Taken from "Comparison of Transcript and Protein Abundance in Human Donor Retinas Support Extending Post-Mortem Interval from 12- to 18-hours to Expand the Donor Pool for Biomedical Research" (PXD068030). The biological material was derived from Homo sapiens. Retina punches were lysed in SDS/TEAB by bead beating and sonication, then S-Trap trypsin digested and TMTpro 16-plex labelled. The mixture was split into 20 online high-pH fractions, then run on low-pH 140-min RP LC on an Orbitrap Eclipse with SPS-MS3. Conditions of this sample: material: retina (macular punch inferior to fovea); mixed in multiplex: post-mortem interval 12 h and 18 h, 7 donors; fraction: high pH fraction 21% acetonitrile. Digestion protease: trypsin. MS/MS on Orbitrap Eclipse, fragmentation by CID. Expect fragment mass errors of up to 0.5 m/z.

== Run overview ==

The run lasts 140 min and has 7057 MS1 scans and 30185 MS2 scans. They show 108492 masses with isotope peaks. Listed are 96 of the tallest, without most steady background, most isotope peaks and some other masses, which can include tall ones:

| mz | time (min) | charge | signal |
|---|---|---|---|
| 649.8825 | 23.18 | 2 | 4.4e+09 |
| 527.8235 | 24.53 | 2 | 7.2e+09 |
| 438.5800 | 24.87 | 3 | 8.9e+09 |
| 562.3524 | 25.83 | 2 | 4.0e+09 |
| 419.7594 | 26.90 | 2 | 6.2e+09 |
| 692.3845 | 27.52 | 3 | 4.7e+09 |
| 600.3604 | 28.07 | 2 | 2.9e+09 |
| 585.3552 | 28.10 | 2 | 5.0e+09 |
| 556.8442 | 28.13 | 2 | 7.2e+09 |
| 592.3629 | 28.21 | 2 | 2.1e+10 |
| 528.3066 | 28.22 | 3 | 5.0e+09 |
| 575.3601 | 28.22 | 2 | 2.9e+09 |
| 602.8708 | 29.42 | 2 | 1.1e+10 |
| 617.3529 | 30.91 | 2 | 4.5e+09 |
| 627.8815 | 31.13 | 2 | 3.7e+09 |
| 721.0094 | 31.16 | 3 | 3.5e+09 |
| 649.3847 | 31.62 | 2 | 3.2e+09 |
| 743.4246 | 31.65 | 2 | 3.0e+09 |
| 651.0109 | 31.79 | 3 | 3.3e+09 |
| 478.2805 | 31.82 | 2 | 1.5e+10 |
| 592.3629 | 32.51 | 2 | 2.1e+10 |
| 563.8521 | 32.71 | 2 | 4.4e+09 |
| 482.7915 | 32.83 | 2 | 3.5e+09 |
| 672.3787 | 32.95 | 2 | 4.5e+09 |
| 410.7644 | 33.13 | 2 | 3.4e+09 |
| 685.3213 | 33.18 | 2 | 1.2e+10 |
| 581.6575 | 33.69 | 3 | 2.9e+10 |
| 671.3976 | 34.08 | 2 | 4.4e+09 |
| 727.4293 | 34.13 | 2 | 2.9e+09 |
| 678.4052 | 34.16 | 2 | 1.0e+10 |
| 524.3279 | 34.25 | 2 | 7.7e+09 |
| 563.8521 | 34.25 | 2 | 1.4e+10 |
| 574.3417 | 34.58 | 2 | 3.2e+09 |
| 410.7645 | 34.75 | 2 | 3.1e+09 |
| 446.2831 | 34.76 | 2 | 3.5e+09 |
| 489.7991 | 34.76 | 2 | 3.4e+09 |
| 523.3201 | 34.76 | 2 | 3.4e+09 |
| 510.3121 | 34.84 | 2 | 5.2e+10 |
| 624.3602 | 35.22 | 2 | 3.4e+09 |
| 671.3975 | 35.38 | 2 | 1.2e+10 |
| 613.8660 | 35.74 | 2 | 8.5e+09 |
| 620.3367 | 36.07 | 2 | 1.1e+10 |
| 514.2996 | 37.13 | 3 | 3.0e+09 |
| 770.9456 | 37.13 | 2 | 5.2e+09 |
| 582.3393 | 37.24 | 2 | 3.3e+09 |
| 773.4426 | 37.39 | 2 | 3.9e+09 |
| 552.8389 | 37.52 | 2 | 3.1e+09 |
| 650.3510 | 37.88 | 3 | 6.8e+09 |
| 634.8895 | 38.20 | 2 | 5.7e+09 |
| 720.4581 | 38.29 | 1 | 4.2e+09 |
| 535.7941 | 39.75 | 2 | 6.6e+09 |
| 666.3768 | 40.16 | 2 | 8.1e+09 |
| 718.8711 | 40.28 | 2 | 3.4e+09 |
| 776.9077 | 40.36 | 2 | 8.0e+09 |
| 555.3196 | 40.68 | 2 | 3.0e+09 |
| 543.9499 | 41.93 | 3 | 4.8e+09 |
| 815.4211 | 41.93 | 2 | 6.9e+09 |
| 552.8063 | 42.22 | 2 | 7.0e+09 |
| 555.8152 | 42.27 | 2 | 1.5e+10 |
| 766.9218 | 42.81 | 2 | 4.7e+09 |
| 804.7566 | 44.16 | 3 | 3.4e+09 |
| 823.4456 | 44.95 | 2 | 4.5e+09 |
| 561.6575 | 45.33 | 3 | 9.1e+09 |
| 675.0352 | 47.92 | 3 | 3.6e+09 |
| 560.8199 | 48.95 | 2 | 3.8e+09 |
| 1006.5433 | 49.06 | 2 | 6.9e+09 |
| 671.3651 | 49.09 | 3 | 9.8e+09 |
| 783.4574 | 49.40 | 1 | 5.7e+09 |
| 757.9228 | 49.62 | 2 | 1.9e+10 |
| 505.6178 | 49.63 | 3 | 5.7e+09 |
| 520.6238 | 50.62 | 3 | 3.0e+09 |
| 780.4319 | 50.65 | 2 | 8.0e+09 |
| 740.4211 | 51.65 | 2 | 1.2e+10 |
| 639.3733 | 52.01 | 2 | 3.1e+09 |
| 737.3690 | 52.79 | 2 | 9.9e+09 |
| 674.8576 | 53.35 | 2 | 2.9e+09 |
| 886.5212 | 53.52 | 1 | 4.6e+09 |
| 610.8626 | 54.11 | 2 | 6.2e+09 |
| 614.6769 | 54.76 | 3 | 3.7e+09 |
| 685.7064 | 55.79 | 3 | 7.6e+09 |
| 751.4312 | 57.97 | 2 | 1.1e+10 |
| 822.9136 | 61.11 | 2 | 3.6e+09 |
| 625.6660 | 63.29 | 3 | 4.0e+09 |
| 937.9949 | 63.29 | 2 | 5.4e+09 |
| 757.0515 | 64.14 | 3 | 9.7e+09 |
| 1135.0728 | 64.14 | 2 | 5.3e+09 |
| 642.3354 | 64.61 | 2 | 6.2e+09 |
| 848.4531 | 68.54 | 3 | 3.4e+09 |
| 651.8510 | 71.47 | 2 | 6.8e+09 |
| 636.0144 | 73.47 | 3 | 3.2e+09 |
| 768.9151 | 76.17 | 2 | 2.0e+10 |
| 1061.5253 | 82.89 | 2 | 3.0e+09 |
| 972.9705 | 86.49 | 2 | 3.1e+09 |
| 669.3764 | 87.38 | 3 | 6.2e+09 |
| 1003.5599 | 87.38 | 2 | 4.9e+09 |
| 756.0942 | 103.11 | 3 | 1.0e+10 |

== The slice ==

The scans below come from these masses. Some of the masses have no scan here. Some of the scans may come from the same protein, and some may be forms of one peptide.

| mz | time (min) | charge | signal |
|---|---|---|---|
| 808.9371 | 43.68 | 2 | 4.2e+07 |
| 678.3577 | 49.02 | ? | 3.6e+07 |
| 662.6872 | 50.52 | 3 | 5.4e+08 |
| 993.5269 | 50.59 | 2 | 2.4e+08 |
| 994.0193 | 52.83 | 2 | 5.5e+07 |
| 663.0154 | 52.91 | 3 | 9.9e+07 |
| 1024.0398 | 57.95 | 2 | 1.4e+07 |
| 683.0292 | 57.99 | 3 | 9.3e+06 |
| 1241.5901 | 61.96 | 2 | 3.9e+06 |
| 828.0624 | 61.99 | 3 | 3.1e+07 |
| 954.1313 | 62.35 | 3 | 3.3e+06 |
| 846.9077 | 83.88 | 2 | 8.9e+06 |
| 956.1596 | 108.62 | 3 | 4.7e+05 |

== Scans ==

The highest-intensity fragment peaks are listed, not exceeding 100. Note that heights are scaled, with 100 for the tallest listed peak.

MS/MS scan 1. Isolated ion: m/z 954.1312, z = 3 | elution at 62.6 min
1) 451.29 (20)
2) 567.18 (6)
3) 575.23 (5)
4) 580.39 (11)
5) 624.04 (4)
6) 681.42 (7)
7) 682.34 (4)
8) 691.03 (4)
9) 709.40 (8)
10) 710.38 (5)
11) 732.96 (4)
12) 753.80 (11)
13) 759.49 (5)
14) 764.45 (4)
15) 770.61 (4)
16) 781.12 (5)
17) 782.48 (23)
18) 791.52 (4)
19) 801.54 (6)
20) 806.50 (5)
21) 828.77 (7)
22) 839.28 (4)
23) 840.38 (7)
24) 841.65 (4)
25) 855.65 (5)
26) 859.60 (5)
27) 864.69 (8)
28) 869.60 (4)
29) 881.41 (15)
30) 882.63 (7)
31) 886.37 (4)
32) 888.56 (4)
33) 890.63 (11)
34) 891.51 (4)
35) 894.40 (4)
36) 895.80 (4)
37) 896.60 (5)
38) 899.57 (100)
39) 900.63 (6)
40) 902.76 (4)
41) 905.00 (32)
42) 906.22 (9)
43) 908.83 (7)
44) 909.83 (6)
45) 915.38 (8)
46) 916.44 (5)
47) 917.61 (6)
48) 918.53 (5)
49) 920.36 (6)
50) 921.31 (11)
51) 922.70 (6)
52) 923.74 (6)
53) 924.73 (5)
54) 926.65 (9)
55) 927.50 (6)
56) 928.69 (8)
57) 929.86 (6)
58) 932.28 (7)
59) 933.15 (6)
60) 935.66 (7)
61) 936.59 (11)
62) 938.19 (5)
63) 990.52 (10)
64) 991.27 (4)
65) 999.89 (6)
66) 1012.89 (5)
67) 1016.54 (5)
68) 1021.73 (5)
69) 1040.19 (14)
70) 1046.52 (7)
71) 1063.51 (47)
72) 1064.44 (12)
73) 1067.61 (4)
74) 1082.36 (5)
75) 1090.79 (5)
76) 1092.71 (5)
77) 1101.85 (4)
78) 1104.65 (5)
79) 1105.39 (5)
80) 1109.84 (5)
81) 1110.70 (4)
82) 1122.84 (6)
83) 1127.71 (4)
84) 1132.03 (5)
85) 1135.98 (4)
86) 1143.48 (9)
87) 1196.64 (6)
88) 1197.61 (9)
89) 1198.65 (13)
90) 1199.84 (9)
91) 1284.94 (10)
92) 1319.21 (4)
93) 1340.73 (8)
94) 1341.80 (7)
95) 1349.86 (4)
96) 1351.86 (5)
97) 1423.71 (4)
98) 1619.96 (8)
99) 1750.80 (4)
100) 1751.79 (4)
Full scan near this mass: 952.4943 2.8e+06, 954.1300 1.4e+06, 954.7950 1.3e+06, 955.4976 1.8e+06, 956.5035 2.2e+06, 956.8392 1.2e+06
Leading candidate: NAEFLTC(+57.02)NIPTSNASNNMVTTEK(+304.21)
Reliability: 0.90
Source protein: Double-stranded RNA-specific adenosine deaminase (ADAR, P55265)
Annotation: 451.29 is y1, 580.39 is y2, 681.42 is y3, 782.48 is y4, 881.41 is y5, 899.57 is y14++, 575.23 is b5, 1063.51 is b9, 990.52 is b18++, 1040.19 is b19++, 764.45 is y4-H2O, 890.63 is y14-H2O++, 1046.52 is b9-NH3, 1143.48 is b10-NH3 or y18++, 682.34 is y3 13C, 1064.44 is b9 13C

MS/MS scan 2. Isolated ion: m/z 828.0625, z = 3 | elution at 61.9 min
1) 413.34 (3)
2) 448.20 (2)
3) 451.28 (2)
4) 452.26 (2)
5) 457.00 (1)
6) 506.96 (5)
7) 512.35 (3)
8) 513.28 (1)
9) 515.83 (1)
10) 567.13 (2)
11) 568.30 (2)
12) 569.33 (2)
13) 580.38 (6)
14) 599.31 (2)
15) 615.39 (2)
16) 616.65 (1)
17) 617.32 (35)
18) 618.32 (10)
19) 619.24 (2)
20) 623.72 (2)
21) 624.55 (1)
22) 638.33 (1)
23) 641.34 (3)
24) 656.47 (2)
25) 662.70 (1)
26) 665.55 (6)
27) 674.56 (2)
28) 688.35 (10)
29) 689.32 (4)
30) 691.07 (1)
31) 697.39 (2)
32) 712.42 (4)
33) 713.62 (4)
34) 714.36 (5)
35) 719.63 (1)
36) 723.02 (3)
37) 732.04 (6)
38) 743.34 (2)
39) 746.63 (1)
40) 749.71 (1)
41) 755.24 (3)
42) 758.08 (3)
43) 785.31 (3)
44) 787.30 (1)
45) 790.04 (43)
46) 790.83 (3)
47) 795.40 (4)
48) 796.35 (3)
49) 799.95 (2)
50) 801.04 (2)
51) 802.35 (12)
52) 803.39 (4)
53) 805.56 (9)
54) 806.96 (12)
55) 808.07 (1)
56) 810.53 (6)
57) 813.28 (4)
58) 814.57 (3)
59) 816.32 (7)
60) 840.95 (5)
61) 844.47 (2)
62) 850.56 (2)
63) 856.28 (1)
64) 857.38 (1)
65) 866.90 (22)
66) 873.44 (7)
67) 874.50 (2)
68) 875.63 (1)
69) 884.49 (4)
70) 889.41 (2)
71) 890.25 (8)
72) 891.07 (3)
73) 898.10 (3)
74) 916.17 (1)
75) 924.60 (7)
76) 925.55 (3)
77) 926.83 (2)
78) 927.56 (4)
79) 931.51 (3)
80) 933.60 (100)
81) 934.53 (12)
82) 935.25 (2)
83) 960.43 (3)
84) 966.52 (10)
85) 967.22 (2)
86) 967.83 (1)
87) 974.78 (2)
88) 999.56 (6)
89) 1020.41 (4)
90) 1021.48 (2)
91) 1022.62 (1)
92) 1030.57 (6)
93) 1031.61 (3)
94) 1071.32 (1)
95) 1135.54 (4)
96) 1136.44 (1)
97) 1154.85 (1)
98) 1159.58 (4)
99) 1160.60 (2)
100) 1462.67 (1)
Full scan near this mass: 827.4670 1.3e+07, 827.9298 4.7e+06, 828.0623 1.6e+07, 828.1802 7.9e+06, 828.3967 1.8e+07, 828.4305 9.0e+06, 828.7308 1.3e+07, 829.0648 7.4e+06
Leading candidate: (+304.21)-FYQTSVESTDFANAPEESR
Reliability: 0.99
Source protein: Serpin B4 (SERPINB4, P48594)
Annotation: 617.32 is y5, 688.35 is y6, 802.35 is y7, 873.44 is y8, 1020.41 is y9, 1135.54 is y10, 452.26 is b1, 844.47 is b4, 931.51 is b5, 1030.57 is b6, 1159.58 is b7, 732.04 is b10++, 805.56 is b11++, 840.95 is b12++, 898.10 is b13++, 933.60 is b14++, 599.31 is y5-H2O, 618.32 is y5 13C, 689.32 is y6 13C, 803.39 is y7 13C, 874.50 is y8 13C, 1021.48 is y9 13C, 1031.61 is b6 13C, 1136.44 is y10 13C, 1160.60 is b7 13C

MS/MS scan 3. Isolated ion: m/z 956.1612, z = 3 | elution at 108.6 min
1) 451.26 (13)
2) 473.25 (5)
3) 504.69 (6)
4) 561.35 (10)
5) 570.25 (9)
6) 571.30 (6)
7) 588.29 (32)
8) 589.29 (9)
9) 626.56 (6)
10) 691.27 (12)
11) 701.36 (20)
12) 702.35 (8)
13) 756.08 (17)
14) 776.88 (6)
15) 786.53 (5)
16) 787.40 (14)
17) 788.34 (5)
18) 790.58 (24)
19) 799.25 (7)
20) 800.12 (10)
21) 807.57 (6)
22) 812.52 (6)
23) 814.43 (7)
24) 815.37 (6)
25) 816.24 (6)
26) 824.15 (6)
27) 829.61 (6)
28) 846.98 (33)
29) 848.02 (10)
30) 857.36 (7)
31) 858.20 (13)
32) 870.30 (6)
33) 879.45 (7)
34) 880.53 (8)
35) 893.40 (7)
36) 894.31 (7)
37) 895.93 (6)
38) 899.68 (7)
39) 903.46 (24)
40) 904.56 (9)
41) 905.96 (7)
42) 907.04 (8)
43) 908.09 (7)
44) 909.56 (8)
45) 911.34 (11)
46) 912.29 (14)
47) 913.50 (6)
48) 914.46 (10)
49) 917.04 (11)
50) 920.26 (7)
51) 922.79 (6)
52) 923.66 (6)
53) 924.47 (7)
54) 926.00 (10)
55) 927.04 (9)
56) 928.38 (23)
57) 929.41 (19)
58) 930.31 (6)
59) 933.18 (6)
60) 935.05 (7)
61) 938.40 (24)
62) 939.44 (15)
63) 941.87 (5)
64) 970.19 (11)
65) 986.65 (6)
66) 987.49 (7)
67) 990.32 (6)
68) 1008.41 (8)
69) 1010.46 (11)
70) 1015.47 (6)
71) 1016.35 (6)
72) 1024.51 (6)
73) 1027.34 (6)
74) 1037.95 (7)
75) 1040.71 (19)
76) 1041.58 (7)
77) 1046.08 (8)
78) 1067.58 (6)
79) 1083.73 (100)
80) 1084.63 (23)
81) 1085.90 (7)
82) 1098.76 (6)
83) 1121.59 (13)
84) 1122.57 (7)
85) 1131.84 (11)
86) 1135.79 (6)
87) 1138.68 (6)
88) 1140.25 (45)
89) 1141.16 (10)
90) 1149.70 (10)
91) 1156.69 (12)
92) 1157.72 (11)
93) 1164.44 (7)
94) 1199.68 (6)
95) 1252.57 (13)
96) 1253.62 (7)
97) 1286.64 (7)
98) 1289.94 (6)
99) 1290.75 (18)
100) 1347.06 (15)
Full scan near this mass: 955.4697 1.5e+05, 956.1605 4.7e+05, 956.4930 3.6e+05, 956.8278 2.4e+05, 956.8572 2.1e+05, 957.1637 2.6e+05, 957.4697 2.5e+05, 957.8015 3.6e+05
Leading candidate: (+304.21)-TSGDTLELMEESLDINLLN(+0.98)NAIR
Reliability: 0.75
Lower-ranked matches: (+304.21)-TSGDTLELMEESLDINLLNN(+0.98)AIR, 0.20
Localization is not certain.
Source protein: Nuclear pore complex protein Nup160 (NUP160, Q12769)
Annotation for the first candidate: 473.25 is y4, 588.29 is y5, 701.36 is y6, 814.43 is y7, 928.38 is y8, 1156.69 is y10, 879.45 is b6, 1008.41 is b7, 1121.59 is b8, 1252.57 is b9, 756.08 is b11++, 970.19 is b15++, 1083.73 is b17++, 1140.25 is b18++, 570.25 is y5-H2O, 1024.51 is y9-NH3, 790.58 is b12-H2O++, 846.98 is b13-H2O++, 589.29 is y5 13C, 702.35 is y6 13C, 1122.57 is b8 13C, 1157.72 is y10 13C, 1253.62 is b9 13C

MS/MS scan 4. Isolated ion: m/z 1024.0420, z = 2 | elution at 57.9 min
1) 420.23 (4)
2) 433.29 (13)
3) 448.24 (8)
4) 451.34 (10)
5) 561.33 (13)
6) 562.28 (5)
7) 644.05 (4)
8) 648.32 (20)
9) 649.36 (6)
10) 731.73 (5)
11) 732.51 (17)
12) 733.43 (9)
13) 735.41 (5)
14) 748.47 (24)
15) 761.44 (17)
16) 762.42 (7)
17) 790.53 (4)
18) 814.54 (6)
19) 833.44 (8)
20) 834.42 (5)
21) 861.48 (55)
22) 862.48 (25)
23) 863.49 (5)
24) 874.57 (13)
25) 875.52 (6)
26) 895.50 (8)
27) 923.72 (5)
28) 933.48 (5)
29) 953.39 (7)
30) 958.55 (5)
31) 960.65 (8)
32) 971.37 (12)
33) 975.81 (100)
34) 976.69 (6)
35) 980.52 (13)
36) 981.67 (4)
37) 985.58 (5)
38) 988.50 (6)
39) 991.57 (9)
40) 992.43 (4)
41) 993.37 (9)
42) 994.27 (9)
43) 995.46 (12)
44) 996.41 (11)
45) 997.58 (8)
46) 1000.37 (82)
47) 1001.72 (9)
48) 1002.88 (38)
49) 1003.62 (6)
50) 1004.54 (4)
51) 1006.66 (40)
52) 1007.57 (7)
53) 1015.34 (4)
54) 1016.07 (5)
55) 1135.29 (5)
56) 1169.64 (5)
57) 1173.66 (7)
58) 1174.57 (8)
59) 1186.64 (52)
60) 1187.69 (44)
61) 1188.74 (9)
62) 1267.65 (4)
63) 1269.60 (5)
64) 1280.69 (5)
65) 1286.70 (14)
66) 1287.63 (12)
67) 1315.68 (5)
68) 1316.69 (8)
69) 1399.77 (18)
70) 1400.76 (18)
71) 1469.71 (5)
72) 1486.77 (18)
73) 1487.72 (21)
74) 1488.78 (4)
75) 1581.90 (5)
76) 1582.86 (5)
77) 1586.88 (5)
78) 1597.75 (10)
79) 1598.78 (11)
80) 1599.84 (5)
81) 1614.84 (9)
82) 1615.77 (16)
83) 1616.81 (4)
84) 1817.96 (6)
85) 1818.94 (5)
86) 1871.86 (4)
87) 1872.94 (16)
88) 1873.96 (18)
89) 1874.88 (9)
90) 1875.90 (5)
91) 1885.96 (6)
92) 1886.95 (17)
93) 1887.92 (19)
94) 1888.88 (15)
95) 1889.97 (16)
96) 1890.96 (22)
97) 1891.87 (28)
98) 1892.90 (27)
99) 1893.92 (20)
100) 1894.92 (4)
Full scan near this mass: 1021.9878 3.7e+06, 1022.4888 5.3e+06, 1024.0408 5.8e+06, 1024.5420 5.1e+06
Leading candidate: (+304.21)-QQGNEPSQILSLTGDR
Reliability: 0.99
Source protein: Nucleoporin Nup43 (NUP43, Q8NFH3)
Annotation: 448.24 is y4, 648.32 is y6, 761.44 is y7, 874.57 is y8, 1186.64 is y11, 1315.68 is y12, 1614.84 is y15, 433.29 is b1, 732.51 is b4, 861.48 is b5, 958.55 is b6, 1173.66 is b8, 1286.70 is b9, 1399.77 is b10, 1599.84 is b12, 1872.94 is b15, 985.58 is y9-NH3, 1169.64 is y11-NH3, 1597.75 is y15-NH3, 1269.60 is b9-NH3, 1581.90 is b12-H2O, 1582.86 is b12-NH3, 833.44 is a5, 561.33 is y5 or b2, 1486.77 is y14 or b11, 649.36 is y6 13C, 733.43 is b4 13C, 762.42 is y7 13C, 862.48 is b5 13C, 875.52 is y8 13C, 1187.69 is y11 13C, 1287.63 is b9 13C, 1400.76 is b10 13C, 1598.78 is y15-NH3 13C, 1873.96 is b15 13C

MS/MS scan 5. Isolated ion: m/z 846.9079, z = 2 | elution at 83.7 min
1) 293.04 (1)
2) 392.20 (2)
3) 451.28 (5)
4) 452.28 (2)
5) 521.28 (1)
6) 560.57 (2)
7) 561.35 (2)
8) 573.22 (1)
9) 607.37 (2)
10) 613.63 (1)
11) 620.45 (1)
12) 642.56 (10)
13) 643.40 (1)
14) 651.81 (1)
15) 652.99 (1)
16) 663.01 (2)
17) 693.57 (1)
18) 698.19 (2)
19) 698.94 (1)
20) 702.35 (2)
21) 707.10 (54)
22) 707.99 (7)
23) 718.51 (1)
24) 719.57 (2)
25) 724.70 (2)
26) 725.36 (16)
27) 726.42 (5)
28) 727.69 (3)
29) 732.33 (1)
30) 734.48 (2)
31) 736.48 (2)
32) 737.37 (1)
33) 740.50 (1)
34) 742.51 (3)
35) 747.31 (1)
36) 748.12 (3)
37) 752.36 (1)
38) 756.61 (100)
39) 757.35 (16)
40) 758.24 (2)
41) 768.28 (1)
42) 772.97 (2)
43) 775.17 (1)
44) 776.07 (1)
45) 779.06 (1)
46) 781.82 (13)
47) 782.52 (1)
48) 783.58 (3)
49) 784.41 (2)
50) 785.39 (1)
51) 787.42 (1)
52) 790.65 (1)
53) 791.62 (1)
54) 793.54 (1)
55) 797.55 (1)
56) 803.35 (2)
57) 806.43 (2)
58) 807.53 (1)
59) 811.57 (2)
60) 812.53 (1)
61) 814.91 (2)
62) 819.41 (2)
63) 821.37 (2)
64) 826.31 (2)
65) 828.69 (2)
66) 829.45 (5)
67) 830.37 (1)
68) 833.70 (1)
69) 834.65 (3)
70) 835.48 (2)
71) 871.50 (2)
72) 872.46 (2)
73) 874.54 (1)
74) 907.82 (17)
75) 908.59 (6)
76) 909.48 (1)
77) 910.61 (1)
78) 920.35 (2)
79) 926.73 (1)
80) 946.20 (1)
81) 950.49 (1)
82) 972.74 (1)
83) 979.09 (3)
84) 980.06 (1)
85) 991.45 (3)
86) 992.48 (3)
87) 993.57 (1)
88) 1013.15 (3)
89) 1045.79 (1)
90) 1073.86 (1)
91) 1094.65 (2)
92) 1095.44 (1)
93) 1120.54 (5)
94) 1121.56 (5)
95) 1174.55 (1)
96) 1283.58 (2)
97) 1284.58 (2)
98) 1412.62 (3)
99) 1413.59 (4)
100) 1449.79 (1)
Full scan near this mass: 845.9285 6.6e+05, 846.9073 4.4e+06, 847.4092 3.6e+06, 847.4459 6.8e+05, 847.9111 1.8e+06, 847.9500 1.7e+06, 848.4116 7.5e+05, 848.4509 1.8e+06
Leading candidate: (+304.21)-SLDWNAEYEVY
Reliability: 0.90
Source protein: Neural cell adhesion molecule 1 (NCAM1, P13591)
Annotation: 991.45 is b6, 1120.54 is b7, 1412.62 is b9

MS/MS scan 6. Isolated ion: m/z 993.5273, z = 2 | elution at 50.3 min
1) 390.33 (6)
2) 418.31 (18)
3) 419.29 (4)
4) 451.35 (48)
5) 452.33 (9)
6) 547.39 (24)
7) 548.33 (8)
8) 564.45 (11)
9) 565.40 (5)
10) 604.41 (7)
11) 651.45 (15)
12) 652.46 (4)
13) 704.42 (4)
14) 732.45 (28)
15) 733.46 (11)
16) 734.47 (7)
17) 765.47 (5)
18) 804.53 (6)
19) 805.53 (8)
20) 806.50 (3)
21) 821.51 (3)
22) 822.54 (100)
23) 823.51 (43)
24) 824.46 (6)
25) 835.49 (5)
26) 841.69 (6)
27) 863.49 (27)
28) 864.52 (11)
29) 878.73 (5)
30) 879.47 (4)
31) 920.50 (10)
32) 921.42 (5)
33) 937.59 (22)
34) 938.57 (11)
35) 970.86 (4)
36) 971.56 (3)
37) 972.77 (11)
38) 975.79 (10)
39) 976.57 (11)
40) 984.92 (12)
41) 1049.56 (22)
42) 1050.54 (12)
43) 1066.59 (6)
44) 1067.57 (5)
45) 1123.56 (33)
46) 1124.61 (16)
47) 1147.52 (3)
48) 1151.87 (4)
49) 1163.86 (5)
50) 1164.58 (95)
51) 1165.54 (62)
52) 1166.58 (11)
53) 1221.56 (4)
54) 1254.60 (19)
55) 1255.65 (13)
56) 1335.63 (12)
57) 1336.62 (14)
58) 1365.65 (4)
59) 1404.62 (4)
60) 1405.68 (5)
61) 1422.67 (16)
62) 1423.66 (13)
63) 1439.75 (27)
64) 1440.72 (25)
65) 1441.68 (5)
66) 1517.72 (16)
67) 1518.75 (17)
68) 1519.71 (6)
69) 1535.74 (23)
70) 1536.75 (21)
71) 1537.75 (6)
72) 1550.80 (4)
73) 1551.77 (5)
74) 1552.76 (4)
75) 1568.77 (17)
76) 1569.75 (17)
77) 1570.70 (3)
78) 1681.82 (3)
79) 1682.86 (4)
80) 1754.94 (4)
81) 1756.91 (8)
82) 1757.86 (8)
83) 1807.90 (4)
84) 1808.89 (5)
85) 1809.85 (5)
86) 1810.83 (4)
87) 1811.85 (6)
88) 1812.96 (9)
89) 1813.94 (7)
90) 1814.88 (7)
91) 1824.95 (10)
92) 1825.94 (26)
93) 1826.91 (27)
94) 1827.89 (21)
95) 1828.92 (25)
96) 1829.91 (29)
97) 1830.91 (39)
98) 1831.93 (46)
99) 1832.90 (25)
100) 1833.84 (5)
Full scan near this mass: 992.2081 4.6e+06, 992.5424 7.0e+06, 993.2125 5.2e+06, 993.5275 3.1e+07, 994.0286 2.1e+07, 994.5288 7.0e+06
Leading candidate: (+304.21)-LEGQMGEDGNSIK(+304.21)
Reliability: 0.99
Source protein: Neural cell adhesion molecule 1 (NCAM1, P13591)
Annotation: 451.35 is y1, 564.45 is y2, 651.45 is y3, 765.47 is y4, 822.54 is y5, 937.59 is y6, 1066.59 is y7, 1123.56 is y8, 1254.60 is y9, 1439.75 is y11, 1568.77 is y12, 418.31 is b1, 547.39 is b2, 604.41 is b3, 732.45 is b4, 863.49 is b5, 920.50 is b6, 1049.56 is b7, 1164.58 is b8, 1221.56 is b9, 1335.63 is b10, 1422.67 is b11, 1535.74 is b12, 804.53 is y5-H2O, 805.53 is y5-NH3, 1365.65 is y10-NH3, 1550.80 is y12-H2O, 1551.77 is y12-NH3, 1147.52 is b8-NH3, 1404.62 is b11-H2O, 1405.68 is b11-NH3, 1517.72 is b12-H2O, 1518.75 is b12-NH3, 390.33 is a1, 704.42 is a4, 835.49 is a5, 419.29 is b1 13C, 452.33 is y1 13C, 548.33 is b2 13C, 565.40 is y2 13C, 652.46 is y3 13C, 733.46 is b4 13C, 806.50 is y5-NH3 13C, 823.51 is y5 13C, 864.52 is b5 13C, 921.42 is b6 13C, 938.57 is y6 13C, 1050.54 is b7 13C, 1067.57 is y7 13C, 1124.61 is y8 13C, 1165.54 is b8 13C, 1255.65 is y9 13C, 1423.66 is b11 13C, 1440.72 is y11 13C, 1519.71 is b12-NH3 13C, 1536.75 is b12 13C, 1552.76 is y12-NH3 13C, 1569.75 is y12 13C

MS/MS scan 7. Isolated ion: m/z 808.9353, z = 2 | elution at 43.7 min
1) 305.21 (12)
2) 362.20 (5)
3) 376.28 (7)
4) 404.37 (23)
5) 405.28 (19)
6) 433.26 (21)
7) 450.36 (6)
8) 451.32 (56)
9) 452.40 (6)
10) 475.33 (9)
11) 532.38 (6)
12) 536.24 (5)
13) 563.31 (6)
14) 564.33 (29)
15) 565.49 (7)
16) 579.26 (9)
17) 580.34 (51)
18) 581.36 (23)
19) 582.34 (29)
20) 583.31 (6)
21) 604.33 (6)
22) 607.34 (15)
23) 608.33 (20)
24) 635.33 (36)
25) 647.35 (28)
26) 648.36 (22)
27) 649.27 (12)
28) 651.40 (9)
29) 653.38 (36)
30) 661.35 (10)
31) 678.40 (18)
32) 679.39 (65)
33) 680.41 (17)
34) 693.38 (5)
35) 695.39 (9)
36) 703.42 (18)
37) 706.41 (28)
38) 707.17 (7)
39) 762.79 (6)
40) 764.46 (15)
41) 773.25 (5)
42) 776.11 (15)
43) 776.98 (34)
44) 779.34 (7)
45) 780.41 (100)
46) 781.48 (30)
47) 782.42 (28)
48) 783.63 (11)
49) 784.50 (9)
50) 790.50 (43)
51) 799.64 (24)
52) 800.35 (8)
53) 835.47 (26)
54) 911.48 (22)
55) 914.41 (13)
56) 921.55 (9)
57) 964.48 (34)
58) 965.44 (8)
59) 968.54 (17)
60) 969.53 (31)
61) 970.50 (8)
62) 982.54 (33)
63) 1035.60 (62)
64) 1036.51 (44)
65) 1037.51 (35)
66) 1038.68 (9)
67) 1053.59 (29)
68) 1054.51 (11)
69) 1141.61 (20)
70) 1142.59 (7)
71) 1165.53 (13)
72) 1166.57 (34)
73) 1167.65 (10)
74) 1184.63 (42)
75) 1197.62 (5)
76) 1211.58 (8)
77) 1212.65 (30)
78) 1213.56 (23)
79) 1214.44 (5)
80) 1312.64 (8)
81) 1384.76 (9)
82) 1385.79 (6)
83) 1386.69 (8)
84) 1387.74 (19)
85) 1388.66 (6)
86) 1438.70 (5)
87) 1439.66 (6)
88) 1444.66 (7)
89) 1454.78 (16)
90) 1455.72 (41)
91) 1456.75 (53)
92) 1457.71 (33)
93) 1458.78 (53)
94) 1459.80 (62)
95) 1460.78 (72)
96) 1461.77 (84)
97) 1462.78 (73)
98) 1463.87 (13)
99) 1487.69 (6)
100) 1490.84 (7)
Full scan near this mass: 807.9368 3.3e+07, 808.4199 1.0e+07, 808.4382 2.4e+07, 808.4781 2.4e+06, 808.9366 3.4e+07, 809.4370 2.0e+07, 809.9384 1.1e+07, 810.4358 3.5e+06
Leading candidate: (+304.21)-QMAAEEAMK(+304.21)
Reliability: 0.99
Source protein: Double-stranded RNA-specific adenosine deaminase (ADAR, P55265)
Annotation: 451.32 is y1, 582.34 is y2, 653.38 is y3, 782.42 is y4, 911.48 is y5, 982.54 is y6, 1053.59 is y7, 1184.63 is y8, 433.26 is b1, 564.33 is b2, 635.33 is b3, 706.41 is b4, 835.47 is b5, 964.48 is b6, 1035.60 is b7, 1166.57 is b8, 764.46 is y4-H2O, 536.24 is a2, 607.34 is a3, 678.40 is a4, 452.40 is y1 13C, 565.49 is b2 13C, 583.31 is y2 13C, 965.44 is b6 13C, 1036.51 is b7 13C, 1054.51 is y7 13C, 1167.65 is b8 13C

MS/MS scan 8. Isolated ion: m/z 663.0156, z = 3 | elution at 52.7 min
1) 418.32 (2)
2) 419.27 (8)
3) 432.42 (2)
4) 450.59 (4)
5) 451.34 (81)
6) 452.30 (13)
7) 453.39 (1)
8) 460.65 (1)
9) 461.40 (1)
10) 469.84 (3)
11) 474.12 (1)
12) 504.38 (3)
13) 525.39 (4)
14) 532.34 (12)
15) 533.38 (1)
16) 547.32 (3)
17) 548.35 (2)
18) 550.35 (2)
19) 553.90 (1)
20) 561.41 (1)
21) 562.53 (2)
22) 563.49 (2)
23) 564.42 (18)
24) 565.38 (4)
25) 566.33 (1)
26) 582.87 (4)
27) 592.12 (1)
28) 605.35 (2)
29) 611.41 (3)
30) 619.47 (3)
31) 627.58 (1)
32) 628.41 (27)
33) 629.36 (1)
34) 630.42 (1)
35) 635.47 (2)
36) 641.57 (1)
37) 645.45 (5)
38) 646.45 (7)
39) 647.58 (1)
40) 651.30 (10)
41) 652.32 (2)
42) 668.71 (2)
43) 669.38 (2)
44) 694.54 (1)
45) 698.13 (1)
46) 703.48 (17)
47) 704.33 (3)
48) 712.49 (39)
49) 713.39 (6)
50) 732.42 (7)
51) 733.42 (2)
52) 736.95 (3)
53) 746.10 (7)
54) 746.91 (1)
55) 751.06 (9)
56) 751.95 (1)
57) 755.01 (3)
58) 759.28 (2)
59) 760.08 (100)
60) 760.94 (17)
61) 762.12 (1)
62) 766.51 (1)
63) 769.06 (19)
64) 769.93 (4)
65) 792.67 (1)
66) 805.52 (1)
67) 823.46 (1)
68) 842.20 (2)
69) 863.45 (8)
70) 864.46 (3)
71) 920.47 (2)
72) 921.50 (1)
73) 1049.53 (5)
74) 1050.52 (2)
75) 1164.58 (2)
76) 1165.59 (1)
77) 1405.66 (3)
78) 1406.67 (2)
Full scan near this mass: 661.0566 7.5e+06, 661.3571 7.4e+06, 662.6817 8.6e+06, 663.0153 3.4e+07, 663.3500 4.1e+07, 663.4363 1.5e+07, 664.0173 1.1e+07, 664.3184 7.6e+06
Compared with scan 6, this peptide measures about 0.98 Da heavier. Shared peaks include that scan's b4, b5, b6, b7, b8, y1, y2 and y3.
Leading candidate: (+304.21)-LEGQMGEDGN(+0.98)SIK(+304.21)
Reliability: 0.95
Source protein: Neural cell adhesion molecule 1 (NCAM1, P13591)
Annotation: 451.34 is y1, 564.42 is y2, 651.30 is y3, 469.84 is y6++, 628.41 is y9++, 547.32 is b2, 732.42 is b4, 863.45 is b5, 920.47 is b6, 1049.53 is b7, 1164.58 is b8, 582.87 is b8++, 611.41 is b9++, 668.71 is b10++, 712.49 is b11++, 769.06 is b12++, 619.47 is y9-H2O++, 1405.66 is b11-H2O, 703.48 is b11-H2O++, 760.08 is b12-H2O++, 452.30 is y1 13C, 565.38 is y2 13C, 652.32 is y3 13C, 733.42 is b4 13C, 864.46 is b5 13C, 921.50 is b6 13C, 1165.59 is b8 13C, 1406.67 is b11-H2O 13C

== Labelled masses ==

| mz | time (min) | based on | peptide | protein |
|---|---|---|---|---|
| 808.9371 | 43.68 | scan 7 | (+304.21)-QMAAEEAMK(+304.21) | ADAR |
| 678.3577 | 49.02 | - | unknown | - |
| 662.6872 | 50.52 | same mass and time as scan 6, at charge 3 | (+304.21)-LEGQMGEDGNSIK(+304.21) | NCAM1 |
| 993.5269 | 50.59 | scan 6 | (+304.21)-LEGQMGEDGNSIK(+304.21) | NCAM1 |
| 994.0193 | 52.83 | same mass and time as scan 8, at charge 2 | (+304.21)-LEGQMGEDGN(+0.98)SIK(+304.21) | NCAM1 |
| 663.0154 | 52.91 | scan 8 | (+304.21)-LEGQMGEDGN(+0.98)SIK(+304.21) | NCAM1 |
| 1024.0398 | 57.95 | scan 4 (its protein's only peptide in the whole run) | (+304.21)-QQGNEPSQILSLTGDR | NUP43 (rests on one peptide) |
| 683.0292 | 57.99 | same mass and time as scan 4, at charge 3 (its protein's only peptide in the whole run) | (+304.21)-QQGNEPSQILSLTGDR | NUP43 (rests on one peptide) |
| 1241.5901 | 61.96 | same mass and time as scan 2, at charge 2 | (+304.21)-FYQTSVESTDFANAPEESR | SERPINB4 |
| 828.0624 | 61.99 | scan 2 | (+304.21)-FYQTSVESTDFANAPEESR | SERPINB4 |
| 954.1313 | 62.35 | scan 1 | NAEFLTC(+57.02)NIPTSNASNNMVTTEK(+304.21) | ADAR |
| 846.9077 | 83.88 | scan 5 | (+304.21)-SLDWNAEYEVY | NCAM1 |
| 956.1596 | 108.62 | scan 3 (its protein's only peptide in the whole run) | (+304.21)-TSGDTLELMEESLDINLLN(+0.98)NAIR (site uncertain) | NUP160 (rests on one peptide) |

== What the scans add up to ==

- Scans 1 and 7: 2 peptides of Double-stranded RNA-specific adenosine deaminase (ADAR, P55265). These scans cover residues 386-408 and 670-678 of its 1226 residues.
- Scans 5, 6 and 8: 2 peptides of Neural cell adhesion molecule 1 (NCAM1, P13591). These scans cover residues 617-629 and 673-683 of its 858 residues.